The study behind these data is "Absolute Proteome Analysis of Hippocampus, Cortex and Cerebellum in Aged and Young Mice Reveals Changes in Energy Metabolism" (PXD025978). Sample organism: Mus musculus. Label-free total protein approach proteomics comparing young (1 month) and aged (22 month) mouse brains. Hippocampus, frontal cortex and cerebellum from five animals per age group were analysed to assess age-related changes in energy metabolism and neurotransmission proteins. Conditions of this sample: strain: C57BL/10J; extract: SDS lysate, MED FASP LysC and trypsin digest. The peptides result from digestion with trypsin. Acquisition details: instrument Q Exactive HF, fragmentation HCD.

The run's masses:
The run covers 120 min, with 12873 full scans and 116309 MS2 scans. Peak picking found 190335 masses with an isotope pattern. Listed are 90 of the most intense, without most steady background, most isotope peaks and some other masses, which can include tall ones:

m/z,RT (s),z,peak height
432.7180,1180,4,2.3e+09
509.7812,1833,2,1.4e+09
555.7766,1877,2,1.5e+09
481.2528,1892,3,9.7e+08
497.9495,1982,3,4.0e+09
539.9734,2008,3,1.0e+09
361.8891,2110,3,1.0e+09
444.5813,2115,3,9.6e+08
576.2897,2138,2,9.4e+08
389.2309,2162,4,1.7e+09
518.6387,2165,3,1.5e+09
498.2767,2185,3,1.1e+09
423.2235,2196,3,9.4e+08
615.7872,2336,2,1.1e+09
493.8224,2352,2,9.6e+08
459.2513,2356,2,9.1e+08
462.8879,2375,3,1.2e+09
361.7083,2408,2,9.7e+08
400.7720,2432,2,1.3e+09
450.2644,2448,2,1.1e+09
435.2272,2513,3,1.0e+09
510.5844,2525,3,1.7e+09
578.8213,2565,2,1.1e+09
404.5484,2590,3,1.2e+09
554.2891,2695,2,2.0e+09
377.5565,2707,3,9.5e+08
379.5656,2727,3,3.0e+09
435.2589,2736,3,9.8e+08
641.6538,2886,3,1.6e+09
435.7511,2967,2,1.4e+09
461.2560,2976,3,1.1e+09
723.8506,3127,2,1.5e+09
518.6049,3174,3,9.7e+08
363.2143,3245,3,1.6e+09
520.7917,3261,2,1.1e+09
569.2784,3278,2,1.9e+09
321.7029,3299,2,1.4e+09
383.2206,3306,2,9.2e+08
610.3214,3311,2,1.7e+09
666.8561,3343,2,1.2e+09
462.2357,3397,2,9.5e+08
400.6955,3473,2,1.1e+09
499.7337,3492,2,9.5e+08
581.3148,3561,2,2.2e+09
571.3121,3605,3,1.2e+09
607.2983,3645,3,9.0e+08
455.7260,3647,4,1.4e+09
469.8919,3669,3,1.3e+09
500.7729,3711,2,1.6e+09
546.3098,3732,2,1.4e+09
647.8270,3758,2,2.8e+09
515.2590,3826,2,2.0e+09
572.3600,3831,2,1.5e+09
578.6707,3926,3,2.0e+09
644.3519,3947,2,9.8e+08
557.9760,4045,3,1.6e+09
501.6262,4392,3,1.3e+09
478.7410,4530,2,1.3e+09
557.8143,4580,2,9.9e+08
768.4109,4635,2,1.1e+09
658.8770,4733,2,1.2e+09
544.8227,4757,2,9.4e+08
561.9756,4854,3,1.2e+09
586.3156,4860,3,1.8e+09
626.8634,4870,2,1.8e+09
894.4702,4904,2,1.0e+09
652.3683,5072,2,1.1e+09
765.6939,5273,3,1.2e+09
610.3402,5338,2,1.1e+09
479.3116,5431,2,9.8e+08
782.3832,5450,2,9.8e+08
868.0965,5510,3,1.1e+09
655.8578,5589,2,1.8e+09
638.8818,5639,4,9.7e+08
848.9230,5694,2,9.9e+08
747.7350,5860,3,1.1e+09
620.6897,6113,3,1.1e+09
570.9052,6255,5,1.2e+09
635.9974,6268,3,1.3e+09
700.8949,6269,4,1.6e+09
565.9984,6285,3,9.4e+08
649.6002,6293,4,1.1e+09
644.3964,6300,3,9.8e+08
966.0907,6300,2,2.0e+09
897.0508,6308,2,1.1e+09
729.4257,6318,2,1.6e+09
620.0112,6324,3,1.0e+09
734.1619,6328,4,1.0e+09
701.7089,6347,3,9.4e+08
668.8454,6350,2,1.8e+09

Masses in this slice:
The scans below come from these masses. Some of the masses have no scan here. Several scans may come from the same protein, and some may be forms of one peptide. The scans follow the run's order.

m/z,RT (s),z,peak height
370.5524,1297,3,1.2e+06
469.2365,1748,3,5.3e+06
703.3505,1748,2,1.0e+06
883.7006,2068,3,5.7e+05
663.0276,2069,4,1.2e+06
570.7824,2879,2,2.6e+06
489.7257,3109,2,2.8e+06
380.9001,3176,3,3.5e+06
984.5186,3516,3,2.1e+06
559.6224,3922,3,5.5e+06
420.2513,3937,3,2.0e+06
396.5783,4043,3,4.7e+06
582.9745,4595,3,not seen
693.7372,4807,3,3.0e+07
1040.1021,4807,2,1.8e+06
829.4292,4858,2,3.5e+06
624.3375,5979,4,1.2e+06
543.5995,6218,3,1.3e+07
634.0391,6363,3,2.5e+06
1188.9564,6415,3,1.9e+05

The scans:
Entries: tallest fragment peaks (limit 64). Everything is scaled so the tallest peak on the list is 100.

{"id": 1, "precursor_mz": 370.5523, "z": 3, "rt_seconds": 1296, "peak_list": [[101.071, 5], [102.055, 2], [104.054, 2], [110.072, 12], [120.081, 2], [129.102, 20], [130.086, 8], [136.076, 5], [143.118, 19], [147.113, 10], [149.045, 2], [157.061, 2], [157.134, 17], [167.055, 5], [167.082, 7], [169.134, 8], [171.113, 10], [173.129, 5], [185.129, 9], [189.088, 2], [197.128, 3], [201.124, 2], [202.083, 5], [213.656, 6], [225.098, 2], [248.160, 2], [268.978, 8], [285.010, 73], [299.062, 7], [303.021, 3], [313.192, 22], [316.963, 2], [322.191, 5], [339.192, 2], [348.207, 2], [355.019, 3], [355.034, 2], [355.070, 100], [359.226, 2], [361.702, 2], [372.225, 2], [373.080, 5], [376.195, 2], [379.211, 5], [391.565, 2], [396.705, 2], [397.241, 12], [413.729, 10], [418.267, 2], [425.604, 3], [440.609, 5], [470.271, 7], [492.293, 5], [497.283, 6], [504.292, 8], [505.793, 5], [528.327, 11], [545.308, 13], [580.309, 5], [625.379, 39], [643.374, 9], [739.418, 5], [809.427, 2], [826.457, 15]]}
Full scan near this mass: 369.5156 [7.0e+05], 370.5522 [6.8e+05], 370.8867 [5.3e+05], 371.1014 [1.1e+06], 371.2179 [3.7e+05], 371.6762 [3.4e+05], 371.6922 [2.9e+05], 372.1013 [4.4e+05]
Sequence: VAISNPPQRK - confident, 99%
Source protein: Spliceosome associated factor 3, U4/U6 recycling protein (Sart3, Q9JLI8)
Annotated peaks: 101.071 Imm-Q, 129.102 y1-H2O, 130.086 y1-NH3, 143.118 a2, 147.113 y1, 171.113 b2, 313.192 y5++, 361.702 y6-NH3++, 413.729 y7++, 470.271 y8++, 497.283 y9-NH3++, 505.793 y9++, 528.327 y4, 625.379 y5, 739.418 y6, 809.427 y7-NH3, 826.457 y7

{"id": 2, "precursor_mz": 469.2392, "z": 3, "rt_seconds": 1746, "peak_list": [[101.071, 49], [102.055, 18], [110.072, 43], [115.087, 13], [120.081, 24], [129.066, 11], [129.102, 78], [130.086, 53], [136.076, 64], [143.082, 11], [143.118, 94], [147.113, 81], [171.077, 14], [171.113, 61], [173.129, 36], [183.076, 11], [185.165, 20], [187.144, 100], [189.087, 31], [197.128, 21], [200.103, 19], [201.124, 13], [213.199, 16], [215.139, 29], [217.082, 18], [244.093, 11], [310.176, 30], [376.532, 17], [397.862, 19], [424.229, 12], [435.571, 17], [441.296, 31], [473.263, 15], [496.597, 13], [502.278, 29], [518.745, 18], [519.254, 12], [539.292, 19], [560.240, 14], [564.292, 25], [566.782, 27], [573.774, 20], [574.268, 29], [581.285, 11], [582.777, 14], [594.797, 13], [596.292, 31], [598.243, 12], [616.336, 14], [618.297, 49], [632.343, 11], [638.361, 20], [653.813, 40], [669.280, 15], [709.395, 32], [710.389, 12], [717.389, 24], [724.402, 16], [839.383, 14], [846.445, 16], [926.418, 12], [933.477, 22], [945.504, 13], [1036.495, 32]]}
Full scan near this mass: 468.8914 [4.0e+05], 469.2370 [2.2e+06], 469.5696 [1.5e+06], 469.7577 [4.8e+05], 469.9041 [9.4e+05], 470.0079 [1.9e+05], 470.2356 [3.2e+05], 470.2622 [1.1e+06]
Sequence: VAAQCSHAAVSAYK - probable, 90%
Source protein: Peptidyl-tRNA hydrolase 2, mitochondrial (Ptrh2, Q8R2Y8)
Annotated peaks: 101.071 Imm-Q, 110.072 Imm-H, 115.087 int AA-CO, 129.102 y1-H2O, 130.086 y1-NH3, 136.076 Imm-Y, 143.082 int AA, 143.118 a2, 147.113 y1, 171.113 b2, 200.103 int AQ, 310.176 y2, 518.745 y10++, 573.774 y11-H2O++, 574.268 y11-NH3++, 582.777 y11++, 618.297 y12++, 653.813 y13++, 709.395 y7, 839.383 b9, 846.445 y8, 933.477 y9, 1036.495 y10

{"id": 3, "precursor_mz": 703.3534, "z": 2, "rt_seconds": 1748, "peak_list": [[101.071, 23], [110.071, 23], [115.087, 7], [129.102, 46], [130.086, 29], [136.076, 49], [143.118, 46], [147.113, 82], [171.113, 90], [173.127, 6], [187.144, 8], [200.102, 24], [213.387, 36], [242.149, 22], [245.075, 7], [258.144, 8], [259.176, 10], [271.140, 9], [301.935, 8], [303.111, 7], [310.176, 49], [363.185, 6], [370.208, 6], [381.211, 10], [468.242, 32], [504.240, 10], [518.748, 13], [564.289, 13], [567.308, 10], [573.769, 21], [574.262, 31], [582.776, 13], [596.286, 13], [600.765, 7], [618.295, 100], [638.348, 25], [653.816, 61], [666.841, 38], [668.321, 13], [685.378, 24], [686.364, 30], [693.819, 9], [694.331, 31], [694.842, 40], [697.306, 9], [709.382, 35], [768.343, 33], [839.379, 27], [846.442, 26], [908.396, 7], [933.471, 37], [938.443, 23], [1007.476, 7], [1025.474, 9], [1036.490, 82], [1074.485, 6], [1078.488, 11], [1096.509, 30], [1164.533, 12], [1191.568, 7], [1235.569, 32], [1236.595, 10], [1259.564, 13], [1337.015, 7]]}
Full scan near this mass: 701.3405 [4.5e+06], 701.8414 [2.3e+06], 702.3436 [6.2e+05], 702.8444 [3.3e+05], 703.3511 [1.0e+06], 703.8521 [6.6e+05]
Same neutral mass as scan 2, in a different charge state and at about the same time. The peaks in common include scan 2's y7, y8, y9, y10, y10++, y11++, y12++ and y13++.
Sequence: VAAQCSHAAVSAYK - confident, 99%
Source protein: Peptidyl-tRNA hydrolase 2, mitochondrial (Ptrh2, Q8R2Y8)
Annotated peaks: 101.071 Imm-Q, 110.071 Imm-H, 129.102 y1-H2O, 130.086 y1-NH3, 136.076 Imm-Y, 143.118 a2, 147.113 y1, 171.113 b2, 200.102 int AQ, 242.149 b3, 258.144 int AVS, 271.140 int AAQ, 303.111 int AQC, 310.176 y2, 370.208 b4, 381.211 y3, 468.242 y4, 504.240 b11-H2O++, 518.748 y10++, 567.308 y5, 573.769 y11-H2O++, 574.262 y11-NH3++, 582.776 y11++, 618.295 y12++, 638.348 y6, 653.816 y13++, 694.331 prec-H2O++, 694.842 prec-NH3++, 697.306 b7, 709.382 y7, 768.343 b8, 839.379 b9, 846.442 y8, 933.471 y9, 938.443 b10, 1007.476 b11-H2O, 1025.474 b11, 1036.490 y10, 1096.509 b12, 1164.533 y11, 1235.569 y12, 1259.564 b13

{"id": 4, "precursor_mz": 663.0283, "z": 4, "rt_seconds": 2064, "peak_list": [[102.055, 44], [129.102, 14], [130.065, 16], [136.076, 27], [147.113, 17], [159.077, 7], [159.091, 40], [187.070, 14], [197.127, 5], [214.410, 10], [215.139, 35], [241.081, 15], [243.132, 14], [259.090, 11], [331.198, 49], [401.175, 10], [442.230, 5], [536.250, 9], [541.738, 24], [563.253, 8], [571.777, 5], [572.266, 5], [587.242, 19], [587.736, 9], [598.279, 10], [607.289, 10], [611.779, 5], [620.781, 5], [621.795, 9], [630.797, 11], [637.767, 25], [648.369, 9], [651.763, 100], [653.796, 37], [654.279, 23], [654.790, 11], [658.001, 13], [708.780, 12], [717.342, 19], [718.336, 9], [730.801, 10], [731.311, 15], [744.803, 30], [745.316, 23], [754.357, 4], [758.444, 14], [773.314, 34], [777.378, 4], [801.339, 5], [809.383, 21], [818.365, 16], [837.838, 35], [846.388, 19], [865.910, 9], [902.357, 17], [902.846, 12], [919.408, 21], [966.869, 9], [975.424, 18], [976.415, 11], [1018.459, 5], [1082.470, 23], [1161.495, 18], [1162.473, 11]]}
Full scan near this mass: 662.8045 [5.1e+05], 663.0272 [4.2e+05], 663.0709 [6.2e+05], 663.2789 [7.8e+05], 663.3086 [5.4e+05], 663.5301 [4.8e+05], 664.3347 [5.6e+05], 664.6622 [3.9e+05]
Sequence: RREDEDEENEWGEEEEEQPSK - confident, 99%
Source protein: Spliceosome associated factor 3, U4/U6 recycling protein (Sart3, Q9JLI8)
Annotated peaks: 102.055 Imm-E, 129.102 y1-H2O, 147.113 y1, 159.077 int GE-CO, 159.091 Imm-W, 187.070 int GE, 331.198 y3, 401.175 b6++, 442.230 y4-NH3, 587.242 b9++, 651.763 b10++, 717.342 y6, 744.803 b11++, 773.314 b12++, 837.838 b13++, 846.388 y7, 902.357 b14++, 966.869 b15++, 975.424 y8, 1161.495 y10

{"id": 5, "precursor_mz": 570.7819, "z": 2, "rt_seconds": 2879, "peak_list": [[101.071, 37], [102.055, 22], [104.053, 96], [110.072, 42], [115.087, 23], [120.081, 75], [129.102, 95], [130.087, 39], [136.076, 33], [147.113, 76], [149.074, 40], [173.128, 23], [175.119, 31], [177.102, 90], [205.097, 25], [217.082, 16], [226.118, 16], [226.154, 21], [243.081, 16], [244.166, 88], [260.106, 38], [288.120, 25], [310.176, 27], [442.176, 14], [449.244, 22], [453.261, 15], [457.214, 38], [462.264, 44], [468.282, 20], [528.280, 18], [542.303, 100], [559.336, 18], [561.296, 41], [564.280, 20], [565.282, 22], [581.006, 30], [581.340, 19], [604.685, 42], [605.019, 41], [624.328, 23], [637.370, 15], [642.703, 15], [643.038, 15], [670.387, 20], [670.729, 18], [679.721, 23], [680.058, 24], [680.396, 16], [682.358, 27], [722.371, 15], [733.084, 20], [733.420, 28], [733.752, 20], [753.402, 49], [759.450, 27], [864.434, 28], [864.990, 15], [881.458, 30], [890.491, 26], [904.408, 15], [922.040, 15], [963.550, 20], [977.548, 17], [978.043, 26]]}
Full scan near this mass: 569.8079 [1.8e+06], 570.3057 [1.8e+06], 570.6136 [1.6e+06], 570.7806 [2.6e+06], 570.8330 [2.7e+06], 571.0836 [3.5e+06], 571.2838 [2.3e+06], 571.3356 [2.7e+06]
Sequence: MQQAGMALYK - confident, 99%
Source protein: N-alpha-acetyltransferase 25, NatB auxiliary subunit (Naa25, Q8BWZ3)
Annotated peaks: 101.071 Imm-Q, 104.053 Imm-M, 129.102 y1-H2O, 130.087 y1-NH3, 136.076 Imm-Y, 147.113 y1, 243.081 b2-NH3, 260.106 b2, 310.176 y2, 442.176 b4-NH3, 682.358 y6, 753.402 y7, 864.434 y8-NH3, 881.458 y8

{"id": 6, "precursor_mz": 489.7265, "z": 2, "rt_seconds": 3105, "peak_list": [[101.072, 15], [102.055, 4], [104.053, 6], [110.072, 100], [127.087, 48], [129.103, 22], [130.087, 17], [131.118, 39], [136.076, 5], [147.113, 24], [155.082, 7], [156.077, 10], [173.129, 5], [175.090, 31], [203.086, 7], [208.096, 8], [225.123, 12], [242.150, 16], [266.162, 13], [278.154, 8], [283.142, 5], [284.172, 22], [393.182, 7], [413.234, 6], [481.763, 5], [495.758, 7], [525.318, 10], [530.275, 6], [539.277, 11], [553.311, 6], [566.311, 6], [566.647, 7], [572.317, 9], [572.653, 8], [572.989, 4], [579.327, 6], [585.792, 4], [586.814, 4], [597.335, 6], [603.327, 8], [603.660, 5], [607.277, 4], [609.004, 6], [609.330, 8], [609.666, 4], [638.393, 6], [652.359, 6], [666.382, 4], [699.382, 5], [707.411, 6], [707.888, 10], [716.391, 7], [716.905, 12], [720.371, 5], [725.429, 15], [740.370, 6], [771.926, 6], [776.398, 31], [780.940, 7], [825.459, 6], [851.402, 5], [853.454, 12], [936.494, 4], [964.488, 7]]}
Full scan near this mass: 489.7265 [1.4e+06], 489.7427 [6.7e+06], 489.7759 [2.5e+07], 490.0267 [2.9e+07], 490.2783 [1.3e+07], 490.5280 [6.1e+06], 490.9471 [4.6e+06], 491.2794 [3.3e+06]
Sequence: EELEDICK - probable, 90%
Source protein: Spliceosome associated factor 3, U4/U6 recycling protein (Sart3, Q9JLI8)
Annotated peaks: 102.055 a1, 129.103 y1-H2O, 130.087 y1-NH3, 147.113 y1, 607.277 y5, 720.371 y6

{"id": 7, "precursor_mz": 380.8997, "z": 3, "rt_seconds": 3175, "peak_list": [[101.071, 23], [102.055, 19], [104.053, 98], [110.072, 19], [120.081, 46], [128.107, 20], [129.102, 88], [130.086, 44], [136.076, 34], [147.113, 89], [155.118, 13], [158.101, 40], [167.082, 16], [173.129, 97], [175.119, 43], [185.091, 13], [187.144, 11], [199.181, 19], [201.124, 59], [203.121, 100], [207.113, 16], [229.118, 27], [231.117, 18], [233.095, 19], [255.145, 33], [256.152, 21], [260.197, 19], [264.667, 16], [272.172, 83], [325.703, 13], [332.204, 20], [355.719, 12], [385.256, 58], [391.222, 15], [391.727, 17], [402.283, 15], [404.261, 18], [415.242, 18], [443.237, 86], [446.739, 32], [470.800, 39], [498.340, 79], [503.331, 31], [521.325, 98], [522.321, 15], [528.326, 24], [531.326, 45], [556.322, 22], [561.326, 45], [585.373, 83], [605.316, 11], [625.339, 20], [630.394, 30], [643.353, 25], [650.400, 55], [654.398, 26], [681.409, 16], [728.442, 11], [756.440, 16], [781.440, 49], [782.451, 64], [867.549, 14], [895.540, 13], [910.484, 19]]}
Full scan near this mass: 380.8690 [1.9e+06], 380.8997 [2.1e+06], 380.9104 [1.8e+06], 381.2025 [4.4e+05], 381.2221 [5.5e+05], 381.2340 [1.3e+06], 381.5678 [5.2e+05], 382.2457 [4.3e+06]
Sequence: GRTQLSLLPR - confident, 99%
Source protein: Spliceosome associated factor 3, U4/U6 recycling protein (Sart3, Q9JLI8)
Annotated peaks: 101.071 Imm-Q, 175.119 y1, 255.145 y2-NH3, 272.172 y2, 385.256 y3, 415.242 a4, 443.237 b4, 498.340 y4, 528.326 a5, 556.322 b5, 585.373 y5, 625.339 b6-H2O, 643.353 b6, 728.442 a7, 756.440 b7
Probable co-eluting peptide: MVEMFVRTK, 3+, precursor 380.87. Ions: 147.113 y1, 231.117 b2, 404.261 y3, 503.331 y4, 650.400 y5, 781.440 y6, 910.484 y7

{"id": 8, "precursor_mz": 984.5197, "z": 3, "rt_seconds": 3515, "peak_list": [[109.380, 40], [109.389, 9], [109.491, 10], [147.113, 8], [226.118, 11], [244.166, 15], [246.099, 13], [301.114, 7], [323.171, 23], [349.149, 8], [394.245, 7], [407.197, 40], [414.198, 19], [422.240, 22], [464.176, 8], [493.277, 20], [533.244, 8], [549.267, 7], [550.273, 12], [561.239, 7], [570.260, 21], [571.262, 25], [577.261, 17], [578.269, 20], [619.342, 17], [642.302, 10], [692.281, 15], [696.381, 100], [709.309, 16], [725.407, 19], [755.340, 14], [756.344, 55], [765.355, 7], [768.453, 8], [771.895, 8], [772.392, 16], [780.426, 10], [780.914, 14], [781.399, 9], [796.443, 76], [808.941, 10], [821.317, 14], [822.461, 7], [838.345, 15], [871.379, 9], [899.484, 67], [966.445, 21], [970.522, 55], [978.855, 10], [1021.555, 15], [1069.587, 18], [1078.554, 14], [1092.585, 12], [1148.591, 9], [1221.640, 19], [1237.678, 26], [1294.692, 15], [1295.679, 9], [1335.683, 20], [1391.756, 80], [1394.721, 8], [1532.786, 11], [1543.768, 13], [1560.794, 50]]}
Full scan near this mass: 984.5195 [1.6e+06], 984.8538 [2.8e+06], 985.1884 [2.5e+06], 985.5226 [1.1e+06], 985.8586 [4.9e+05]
Sequence: ALQRQGAAPQAENGPAPGPAVAPSVATEAPK - confident, 99%
Source protein: Spliceosome associated factor 3, U4/U6 recycling protein (Sart3, Q9JLI8)
Annotated peaks: 147.113 y1, 226.118 int PQ, 244.166 y2, 301.114 int ENG, 323.171 int GPAP, 422.240 int PGPAV, 493.277 int PGPAVA, 619.342 y13++, 696.381 y15++, 725.407 b7, 768.453 a8, 771.895 b16-H2O++, 772.392 b16-NH3++, 780.426 y17++, 796.443 b8, 808.941 y18++, 899.484 y9, 970.522 y10, 1021.555 b10, 1069.587 y11, 1078.554 y23++, 1092.585 b11, 1221.640 b12, 1237.678 y13, 1294.692 y14, 1335.683 b13, 1391.756 y15, 1532.786 a16, 1543.768 b16-NH3, 1560.794 b16

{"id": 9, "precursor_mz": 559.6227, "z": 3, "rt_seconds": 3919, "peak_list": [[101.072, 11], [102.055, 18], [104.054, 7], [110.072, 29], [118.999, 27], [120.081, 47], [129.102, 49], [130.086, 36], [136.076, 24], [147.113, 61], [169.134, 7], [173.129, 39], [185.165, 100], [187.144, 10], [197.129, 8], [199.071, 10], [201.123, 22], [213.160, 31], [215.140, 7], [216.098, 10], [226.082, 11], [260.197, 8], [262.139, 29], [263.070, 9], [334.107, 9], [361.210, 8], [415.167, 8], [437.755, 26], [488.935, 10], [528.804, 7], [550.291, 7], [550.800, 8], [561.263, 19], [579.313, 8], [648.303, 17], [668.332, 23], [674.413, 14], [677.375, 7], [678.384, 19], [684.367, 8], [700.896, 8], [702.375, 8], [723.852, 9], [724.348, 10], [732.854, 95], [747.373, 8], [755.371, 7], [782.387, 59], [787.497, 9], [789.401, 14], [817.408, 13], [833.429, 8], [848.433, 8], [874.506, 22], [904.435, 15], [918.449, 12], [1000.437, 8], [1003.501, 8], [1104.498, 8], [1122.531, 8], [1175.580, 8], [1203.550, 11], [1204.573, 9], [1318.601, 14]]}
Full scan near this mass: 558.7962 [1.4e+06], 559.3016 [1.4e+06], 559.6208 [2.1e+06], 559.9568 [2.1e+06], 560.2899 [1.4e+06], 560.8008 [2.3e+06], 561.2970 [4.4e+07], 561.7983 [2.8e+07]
Sequence: IVEGRPMFVSPCVDK - confident, 99%
Source protein: Spliceosome associated factor 3, U4/U6 recycling protein (Sart3, Q9JLI8)
Annotated peaks: 102.055 Imm-E, 104.054 Imm-M, 120.081 Imm-F, 129.102 y1-H2O, 130.086 y1-NH3, 147.113 y1, 185.165 a2, 213.160 b2, 262.139 y2, 361.210 y3, 415.167 int PCVD, 550.291 b10-NH3++, 648.303 y6, 668.332 y12++, 723.852 y13-H2O++, 724.348 y13-H2O++ isotope, 732.854 y13++, 747.373 y7, 782.387 y14++, 1122.531 y10

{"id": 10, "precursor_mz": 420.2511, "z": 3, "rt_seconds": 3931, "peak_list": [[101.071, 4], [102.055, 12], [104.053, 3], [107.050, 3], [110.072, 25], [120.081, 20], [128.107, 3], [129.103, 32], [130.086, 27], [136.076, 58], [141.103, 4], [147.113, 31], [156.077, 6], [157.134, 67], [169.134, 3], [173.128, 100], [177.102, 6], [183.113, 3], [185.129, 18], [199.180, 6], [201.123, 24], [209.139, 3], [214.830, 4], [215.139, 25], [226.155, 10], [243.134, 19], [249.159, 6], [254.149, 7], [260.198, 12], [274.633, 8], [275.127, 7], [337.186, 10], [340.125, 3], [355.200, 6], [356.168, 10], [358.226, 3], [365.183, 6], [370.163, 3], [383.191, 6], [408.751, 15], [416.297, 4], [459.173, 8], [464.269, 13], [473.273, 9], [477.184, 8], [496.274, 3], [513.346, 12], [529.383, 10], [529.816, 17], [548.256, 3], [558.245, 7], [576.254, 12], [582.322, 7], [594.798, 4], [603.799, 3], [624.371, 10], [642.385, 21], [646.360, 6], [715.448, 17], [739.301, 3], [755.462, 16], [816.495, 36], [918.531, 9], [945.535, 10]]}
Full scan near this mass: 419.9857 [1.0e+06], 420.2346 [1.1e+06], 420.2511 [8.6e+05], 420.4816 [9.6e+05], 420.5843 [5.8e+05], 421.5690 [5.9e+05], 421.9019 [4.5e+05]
Sequence: SLLETGELLRK - confident, 98%
Source protein: N-alpha-acetyltransferase 25, NatB auxiliary subunit (Naa25, Q8BWZ3)
Annotated peaks: 102.055 Imm-E, 129.103 y1-H2O, 130.086 y1-NH3, 147.113 y1, 173.128 a2, 183.113 b2-H2O, 201.123 b2, 358.226 y6++, 408.751 y7++, 416.297 y3, 464.269 y8-H2O++, 473.273 y8++, 529.383 y4, 529.816 y9++, 715.448 y6, 816.495 y7, 945.535 y8

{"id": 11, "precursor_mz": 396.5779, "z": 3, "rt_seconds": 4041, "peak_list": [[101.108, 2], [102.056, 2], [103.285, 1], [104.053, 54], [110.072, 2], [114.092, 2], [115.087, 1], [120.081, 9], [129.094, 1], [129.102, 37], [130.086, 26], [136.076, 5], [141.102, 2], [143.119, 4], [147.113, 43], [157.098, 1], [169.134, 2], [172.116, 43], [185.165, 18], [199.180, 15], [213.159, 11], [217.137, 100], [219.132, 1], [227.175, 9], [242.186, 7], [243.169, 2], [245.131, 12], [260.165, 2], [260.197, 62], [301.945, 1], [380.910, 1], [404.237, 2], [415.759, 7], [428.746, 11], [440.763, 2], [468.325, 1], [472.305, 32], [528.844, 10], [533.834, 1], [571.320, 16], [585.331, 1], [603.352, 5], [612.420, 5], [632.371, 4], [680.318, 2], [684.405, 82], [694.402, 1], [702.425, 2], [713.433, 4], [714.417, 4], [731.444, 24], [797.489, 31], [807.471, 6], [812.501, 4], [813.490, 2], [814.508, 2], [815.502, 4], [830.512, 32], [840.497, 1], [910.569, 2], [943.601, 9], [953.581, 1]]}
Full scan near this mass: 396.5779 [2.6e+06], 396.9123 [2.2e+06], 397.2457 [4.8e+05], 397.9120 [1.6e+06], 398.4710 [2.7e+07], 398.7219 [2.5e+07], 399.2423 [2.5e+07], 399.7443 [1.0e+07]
Sequence: MILVVRTDLK - confident, 99%
Source protein: Peptidyl-tRNA hydrolase 2, mitochondrial (Ptrh2, Q8R2Y8)
Annotated peaks: 101.108 Imm-K, 104.053 Imm-M, 129.102 y1-H2O, 130.086 y1-NH3, 147.113 y1, 185.165 int LV-CO, 199.180 int IL-CO, 213.159 int LV, 217.137 a2, 227.175 int IL, 242.186 y2-H2O, 243.169 y2-NH3, 245.131 b2, 260.197 y2, 415.759 y7++, 472.305 y8++, 528.844 y9++, 632.371 y5, 713.433 y6-H2O, 714.417 y6-NH3, 731.444 y6, 812.501 y7-H2O, 813.490 b7, 830.512 y7, 943.601 y8

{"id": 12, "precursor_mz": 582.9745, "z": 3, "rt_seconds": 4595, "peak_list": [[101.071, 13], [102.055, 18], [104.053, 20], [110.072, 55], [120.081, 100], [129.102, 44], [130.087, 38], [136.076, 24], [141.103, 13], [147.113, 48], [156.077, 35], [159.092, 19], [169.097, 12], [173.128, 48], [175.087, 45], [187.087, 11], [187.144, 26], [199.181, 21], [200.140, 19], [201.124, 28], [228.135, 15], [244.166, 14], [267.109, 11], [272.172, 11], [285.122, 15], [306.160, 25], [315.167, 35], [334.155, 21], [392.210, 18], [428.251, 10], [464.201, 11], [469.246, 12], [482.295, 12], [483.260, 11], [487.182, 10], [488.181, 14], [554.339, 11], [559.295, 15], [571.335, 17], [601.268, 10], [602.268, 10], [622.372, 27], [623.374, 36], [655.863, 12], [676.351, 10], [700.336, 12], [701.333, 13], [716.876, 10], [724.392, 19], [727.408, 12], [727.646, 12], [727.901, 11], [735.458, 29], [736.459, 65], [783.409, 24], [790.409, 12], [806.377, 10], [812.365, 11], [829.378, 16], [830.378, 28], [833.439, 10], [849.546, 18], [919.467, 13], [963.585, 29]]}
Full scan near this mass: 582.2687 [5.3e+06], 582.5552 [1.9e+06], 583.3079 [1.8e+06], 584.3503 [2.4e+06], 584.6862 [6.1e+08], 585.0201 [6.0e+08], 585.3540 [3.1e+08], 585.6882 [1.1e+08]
Sequence: APMHFMVDTLRSTLK - likely, 65%
Source protein: Serine hydrolase-like protein (Serhl, Q9EPB5), if the peptide is right
Annotated peaks: 104.053 Imm-M, 110.072 Imm-H, 120.081 Imm-F, 129.102 y1-H2O, 130.087 y1-NH3, 141.103 a2, 147.113 y1, 169.097 b2, 483.260 y12+++, 559.295 y14+++, 655.863 y11++, 724.392 y12++

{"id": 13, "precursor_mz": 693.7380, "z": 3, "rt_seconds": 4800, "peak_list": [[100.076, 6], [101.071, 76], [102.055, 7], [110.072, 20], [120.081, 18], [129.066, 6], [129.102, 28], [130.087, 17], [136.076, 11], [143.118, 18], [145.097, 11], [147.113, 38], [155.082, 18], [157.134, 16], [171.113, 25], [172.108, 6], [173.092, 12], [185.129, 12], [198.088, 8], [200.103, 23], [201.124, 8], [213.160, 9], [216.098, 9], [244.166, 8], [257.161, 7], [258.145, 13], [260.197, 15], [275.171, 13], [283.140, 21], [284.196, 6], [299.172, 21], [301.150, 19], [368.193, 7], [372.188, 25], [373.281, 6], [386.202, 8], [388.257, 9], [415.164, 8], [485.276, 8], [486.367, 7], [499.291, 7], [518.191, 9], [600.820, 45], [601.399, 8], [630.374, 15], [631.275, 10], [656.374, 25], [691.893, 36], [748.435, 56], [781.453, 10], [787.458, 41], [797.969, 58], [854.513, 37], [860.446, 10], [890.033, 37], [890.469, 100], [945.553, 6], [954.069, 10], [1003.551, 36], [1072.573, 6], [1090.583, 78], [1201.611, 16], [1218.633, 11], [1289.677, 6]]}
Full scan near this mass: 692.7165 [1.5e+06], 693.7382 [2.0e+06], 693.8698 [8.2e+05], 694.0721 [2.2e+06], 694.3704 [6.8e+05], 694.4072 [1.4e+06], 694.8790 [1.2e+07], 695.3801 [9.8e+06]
Sequence: ATQALVLAPTRELAQQIQK - confident, 99%
Source protein: Eukaryotic initiation factor 4A-I (Eif4a1, P60843)
Annotated peaks: 101.071 Imm-Q, 102.055 Imm-E, 129.102 y1-H2O, 130.087 y1-NH3, 145.097 a2, 147.113 y1, 155.082 b2-H2O, 173.092 b2, 257.161 y2-H2O, 258.145 y2-NH3, 275.171 y2, 283.140 b3-H2O, 284.196 int ALV, 301.150 b3, 372.188 b4, 388.257 y3, 485.276 b5, 499.291 y4-NH3, 656.374 y11++, 691.893 y12++, 748.435 y13++, 797.969 y14++, 854.513 y15++, 890.033 y16++, 945.553 y17-NH3++, 954.069 y17++

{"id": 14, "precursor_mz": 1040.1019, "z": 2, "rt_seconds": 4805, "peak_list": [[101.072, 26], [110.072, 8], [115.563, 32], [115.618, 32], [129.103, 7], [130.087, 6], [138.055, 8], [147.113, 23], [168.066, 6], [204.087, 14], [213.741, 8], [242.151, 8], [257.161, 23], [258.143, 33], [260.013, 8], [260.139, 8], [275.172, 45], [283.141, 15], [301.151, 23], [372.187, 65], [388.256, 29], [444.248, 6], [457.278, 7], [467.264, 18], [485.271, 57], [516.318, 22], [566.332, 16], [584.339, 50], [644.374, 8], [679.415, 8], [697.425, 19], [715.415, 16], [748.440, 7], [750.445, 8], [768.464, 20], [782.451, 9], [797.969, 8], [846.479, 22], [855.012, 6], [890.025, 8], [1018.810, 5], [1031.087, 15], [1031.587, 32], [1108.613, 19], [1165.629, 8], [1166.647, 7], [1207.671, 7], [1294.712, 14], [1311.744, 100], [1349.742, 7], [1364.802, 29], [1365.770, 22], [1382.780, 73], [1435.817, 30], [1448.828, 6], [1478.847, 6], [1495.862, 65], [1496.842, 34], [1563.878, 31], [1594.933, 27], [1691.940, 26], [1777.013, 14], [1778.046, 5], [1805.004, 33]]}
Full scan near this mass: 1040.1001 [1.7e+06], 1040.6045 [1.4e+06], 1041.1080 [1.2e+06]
The same neutral mass as scan 13, at another charge and at about the same time. Recurring here: that scan's b4, b5, y1, y2, y3, y13++, y14++ and y16++.
Sequence: ATQALVLAPTRELAQQIQK - confident, 99%
Source protein: Eukaryotic initiation factor 4A-I (Eif4a1, P60843)
Annotated peaks: 101.072 Imm-Q, 129.103 y1-H2O, 130.087 y1-NH3, 147.113 y1, 242.151 int QI, 257.161 y2-H2O, 258.143 y2-NH3, 275.172 y2, 283.141 b3-H2O, 301.151 b3, 372.187 b4, 388.256 y3, 457.278 a5, 467.264 b5-H2O, 485.271 b5, 516.318 y4, 566.332 b6-H2O, 584.339 b6, 644.374 y5, 679.415 b7-H2O, 697.425 b7, 715.415 y6, 748.440 y13++, 750.445 b8-H2O, 768.464 b8, 782.451 b15++, 797.969 y14++, 846.479 b16++, 890.025 y16++, 1031.087 prec-H2O++, 1031.587 prec-NH3++, 1294.712 y11-NH3, 1311.744 y11, 1364.802 b13, 1365.770 y12-NH3, 1382.780 y12, 1435.817 b14, 1478.847 y13-NH3, 1495.862 y13, 1563.878 b15, 1594.933 y14, 1691.940 b16, 1805.004 b17

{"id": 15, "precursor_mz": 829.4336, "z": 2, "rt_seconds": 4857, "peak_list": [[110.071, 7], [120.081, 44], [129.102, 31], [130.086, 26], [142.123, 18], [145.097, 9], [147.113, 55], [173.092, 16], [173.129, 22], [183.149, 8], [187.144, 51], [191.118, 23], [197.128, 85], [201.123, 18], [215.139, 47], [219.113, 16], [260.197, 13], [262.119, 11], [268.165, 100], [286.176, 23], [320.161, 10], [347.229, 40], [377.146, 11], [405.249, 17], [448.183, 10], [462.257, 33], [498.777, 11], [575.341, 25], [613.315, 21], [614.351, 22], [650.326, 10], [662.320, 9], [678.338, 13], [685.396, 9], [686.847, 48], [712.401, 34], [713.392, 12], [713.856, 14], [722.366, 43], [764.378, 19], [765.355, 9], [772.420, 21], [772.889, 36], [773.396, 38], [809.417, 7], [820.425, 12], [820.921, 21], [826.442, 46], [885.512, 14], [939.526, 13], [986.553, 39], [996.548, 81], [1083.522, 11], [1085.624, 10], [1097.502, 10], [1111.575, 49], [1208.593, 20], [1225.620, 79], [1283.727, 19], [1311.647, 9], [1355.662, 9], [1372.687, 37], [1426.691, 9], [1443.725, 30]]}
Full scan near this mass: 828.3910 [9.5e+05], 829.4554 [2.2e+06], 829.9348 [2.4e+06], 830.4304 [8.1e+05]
Sequence: unknown

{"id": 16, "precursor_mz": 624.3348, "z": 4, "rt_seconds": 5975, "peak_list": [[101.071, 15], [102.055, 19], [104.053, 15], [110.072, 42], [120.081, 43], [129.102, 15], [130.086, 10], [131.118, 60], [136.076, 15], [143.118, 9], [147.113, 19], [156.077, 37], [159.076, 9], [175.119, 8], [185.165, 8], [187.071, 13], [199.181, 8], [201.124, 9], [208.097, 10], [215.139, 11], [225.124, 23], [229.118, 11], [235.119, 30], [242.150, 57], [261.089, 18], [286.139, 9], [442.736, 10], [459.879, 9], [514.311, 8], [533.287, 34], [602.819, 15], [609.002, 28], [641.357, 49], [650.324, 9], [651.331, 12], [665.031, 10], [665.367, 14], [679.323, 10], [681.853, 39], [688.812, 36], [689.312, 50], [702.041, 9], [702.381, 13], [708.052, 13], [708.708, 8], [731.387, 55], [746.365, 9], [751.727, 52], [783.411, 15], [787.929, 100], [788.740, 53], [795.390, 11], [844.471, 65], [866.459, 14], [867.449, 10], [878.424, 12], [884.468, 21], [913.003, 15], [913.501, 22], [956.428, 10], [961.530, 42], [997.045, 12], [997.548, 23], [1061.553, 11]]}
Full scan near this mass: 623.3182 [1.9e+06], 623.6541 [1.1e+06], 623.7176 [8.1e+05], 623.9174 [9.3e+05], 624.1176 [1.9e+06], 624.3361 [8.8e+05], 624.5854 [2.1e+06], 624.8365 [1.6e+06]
Sequence: LQMEAPHIIVGTPGRVFDMLNR - confident, 99%
Source protein: Eukaryotic initiation factor 4A-I (Eif4a1, P60843)
Annotated peaks: 101.071 Imm-Q, 102.055 Imm-E, 104.053 Imm-M, 110.072 Imm-H, 120.081 Imm-F, 159.076 int GT, 175.119 y1, 225.124 b2-NH3, 235.119 int PH, 242.150 b2, 261.089 int ME, 533.287 y4, 602.819 y10++, 609.002 y16+++, 641.357 y17+++, 665.031 y18+++, 665.367 y18+++ isotope, 681.853 y12++, 708.052 y19+++, 731.387 y13++, 751.727 y20+++, 787.929 y14++, 795.390 y6, 844.471 y15++, 913.003 y16++, 913.501 y16++ isotope, 961.530 y17++, 997.045 y18++, 997.548 y18++ isotope

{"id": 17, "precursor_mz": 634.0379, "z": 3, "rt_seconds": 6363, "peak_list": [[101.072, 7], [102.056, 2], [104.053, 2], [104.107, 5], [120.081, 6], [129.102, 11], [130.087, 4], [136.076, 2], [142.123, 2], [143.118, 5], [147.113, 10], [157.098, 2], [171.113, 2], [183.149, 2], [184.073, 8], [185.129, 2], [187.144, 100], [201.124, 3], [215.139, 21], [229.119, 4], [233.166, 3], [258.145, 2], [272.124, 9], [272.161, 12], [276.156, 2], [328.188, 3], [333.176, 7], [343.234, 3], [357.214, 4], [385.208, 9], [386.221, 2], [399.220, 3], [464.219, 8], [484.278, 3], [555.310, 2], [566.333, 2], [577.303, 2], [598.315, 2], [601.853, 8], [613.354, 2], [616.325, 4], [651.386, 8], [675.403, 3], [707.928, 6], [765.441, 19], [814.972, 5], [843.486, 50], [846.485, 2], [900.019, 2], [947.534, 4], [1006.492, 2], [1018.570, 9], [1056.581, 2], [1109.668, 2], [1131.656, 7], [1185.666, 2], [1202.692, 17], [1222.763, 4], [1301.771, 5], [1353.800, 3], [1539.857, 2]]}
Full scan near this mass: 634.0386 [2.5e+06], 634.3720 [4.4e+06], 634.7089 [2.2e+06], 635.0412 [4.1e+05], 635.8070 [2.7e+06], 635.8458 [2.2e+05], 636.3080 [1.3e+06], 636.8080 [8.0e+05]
Sequence: TLGVDLVALATRIIMGEK - confident, 99%
Source protein: Multifunctional protein CAD (Cad, B2RQC6)
Annotated peaks: 102.056 Imm-E, 104.053 Imm-M, 129.102 y1-H2O, 130.087 y1-NH3, 143.118 int LG-CO, 147.113 y1, 157.098 int GV, 171.113 int LG, 185.129 int AL, 187.144 a2, 201.124 int DL-CO, 215.139 b2, 229.119 int DL, 258.145 y2-H2O, 272.124 int GVD, 272.161 b3, 276.156 y2, 328.188 int VDL, 333.176 y3, 357.214 int ALAT, 385.208 int LGVD, 464.219 y4, 566.333 y10++, 577.303 y5, 601.853 y11++, 651.386 y12++, 707.928 y13++, 765.441 y14++, 814.972 y15++, 843.486 y16++, 846.485 y7, 900.019 y17++, 947.534 y8, 1018.570 y9, 1131.656 y10, 1185.666 y11-NH3, 1202.692 y11, 1301.771 y12

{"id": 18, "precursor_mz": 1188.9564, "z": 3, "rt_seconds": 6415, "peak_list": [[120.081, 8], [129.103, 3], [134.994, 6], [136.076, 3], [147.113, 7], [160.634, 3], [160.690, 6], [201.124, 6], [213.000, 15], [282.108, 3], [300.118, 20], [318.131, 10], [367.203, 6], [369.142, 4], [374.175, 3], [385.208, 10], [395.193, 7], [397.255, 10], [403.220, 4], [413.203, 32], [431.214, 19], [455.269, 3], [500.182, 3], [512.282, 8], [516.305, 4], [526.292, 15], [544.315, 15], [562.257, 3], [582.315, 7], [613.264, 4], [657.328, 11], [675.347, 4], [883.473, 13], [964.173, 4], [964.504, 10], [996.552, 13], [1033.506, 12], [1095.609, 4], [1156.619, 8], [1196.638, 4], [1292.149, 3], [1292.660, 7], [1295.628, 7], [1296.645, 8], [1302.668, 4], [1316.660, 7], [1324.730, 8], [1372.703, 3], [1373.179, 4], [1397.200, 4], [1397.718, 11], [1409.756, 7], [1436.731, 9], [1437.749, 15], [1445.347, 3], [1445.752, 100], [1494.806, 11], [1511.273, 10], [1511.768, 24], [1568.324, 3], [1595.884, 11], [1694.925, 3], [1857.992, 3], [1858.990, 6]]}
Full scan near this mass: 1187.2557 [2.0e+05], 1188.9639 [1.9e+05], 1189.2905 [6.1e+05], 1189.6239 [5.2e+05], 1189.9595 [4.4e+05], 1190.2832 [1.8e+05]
Sequence: ETSIIMPPIFTSFQDYVTGLQTVISNAVDHIK - confident, 99%
Source protein: N-alpha-acetyltransferase 25, NatB auxiliary subunit (Naa25, Q8BWZ3)
Annotated peaks: 120.081 Imm-F, 129.103 y1-H2O, 136.076 Imm-Y, 147.113 y1, 201.124 int SI, 300.118 b3-H2O, 318.131 b3, 397.255 y3, 403.220 a4, 413.203 b4-H2O, 431.214 b4, 455.269 int IIMP, 512.282 y4, 526.292 b5-H2O, 657.328 b6-H2O, 675.347 b6, 883.473 y8, 964.504 b9-H2O, 996.552 y9, 1095.609 y10, 1292.149 y23++, 1292.660 y23++ isotope, 1324.730 y12, 1397.200 y25++, 1436.731 y26-H2O++, 1445.752 y26++, 1494.806 y14, 1511.273 y27++, 1511.768 y27++ isotope, 1595.884 y15, 1694.925 y16, 1857.992 y17, 1858.990 y17 isotope

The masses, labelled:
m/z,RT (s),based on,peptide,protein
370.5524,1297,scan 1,VAISNPPQRK,Sart3
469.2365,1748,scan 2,VAAQCSHAAVSAYK,Ptrh2
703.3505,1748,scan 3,VAAQCSHAAVSAYK,Ptrh2
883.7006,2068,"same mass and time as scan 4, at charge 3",RREDEDEENEWGEEEEEQPSK,Sart3
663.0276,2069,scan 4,RREDEDEENEWGEEEEEQPSK,Sart3
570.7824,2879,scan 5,MQQAGMALYK,Naa25
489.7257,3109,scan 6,EELEDICK,Sart3
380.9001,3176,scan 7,GRTQLSLLPR,Sart3
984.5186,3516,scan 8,ALQRQGAAPQAENGPAPGPAVAPSVATEAPK,Sart3
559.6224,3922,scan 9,IVEGRPMFVSPCVDK,Sart3
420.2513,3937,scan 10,SLLETGELLRK,Naa25
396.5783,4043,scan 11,MILVVRTDLK,Ptrh2
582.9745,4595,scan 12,APMHFMVDTLRSTLK (uncertain),"Serhl, if the peptide is right"
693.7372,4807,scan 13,ATQALVLAPTRELAQQIQK,Eif4a1
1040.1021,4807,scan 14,ATQALVLAPTRELAQQIQK,Eif4a1
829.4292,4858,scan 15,no label,-
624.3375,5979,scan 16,LQMEAPHIIVGTPGRVFDMLNR,Eif4a1
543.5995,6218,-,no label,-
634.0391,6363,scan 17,TLGVDLVALATRIIMGEK,Cad
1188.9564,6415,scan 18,ETSIIMPPIFTSFQDYVTGLQTVISNAVDHIK,Naa25

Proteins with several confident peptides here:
- Scans 1, 4, 6, 7, 8 and 9: 6 peptides of Spliceosome associated factor 3, U4/U6 recycling protein (Sart3, Q9JLI8). These scans cover residues 624-644, 769-783, 815-822, 873-882 and 909-949 of its 962 residues.
- Scans 2, 3 and 11: 2 peptides of Peptidyl-tRNA hydrolase 2, mitochondrial (Ptrh2, Q8R2Y8). These scans cover residues 69-78 and 84-97 of its 181 residues.
- Scans 5, 10 and 18: 3 peptides of N-alpha-acetyltransferase 25, NatB auxiliary subunit (Naa25, Q8BWZ3). These scans cover residues 132-141, 878-909 and 952-962 of its 972 residues.
- Scans 13, 14 and 16: 2 peptides of Eukaryotic initiation factor 4A-I (Eif4a1, P60843). These scans cover residues 100-118 and 147-168 of its 406 residues.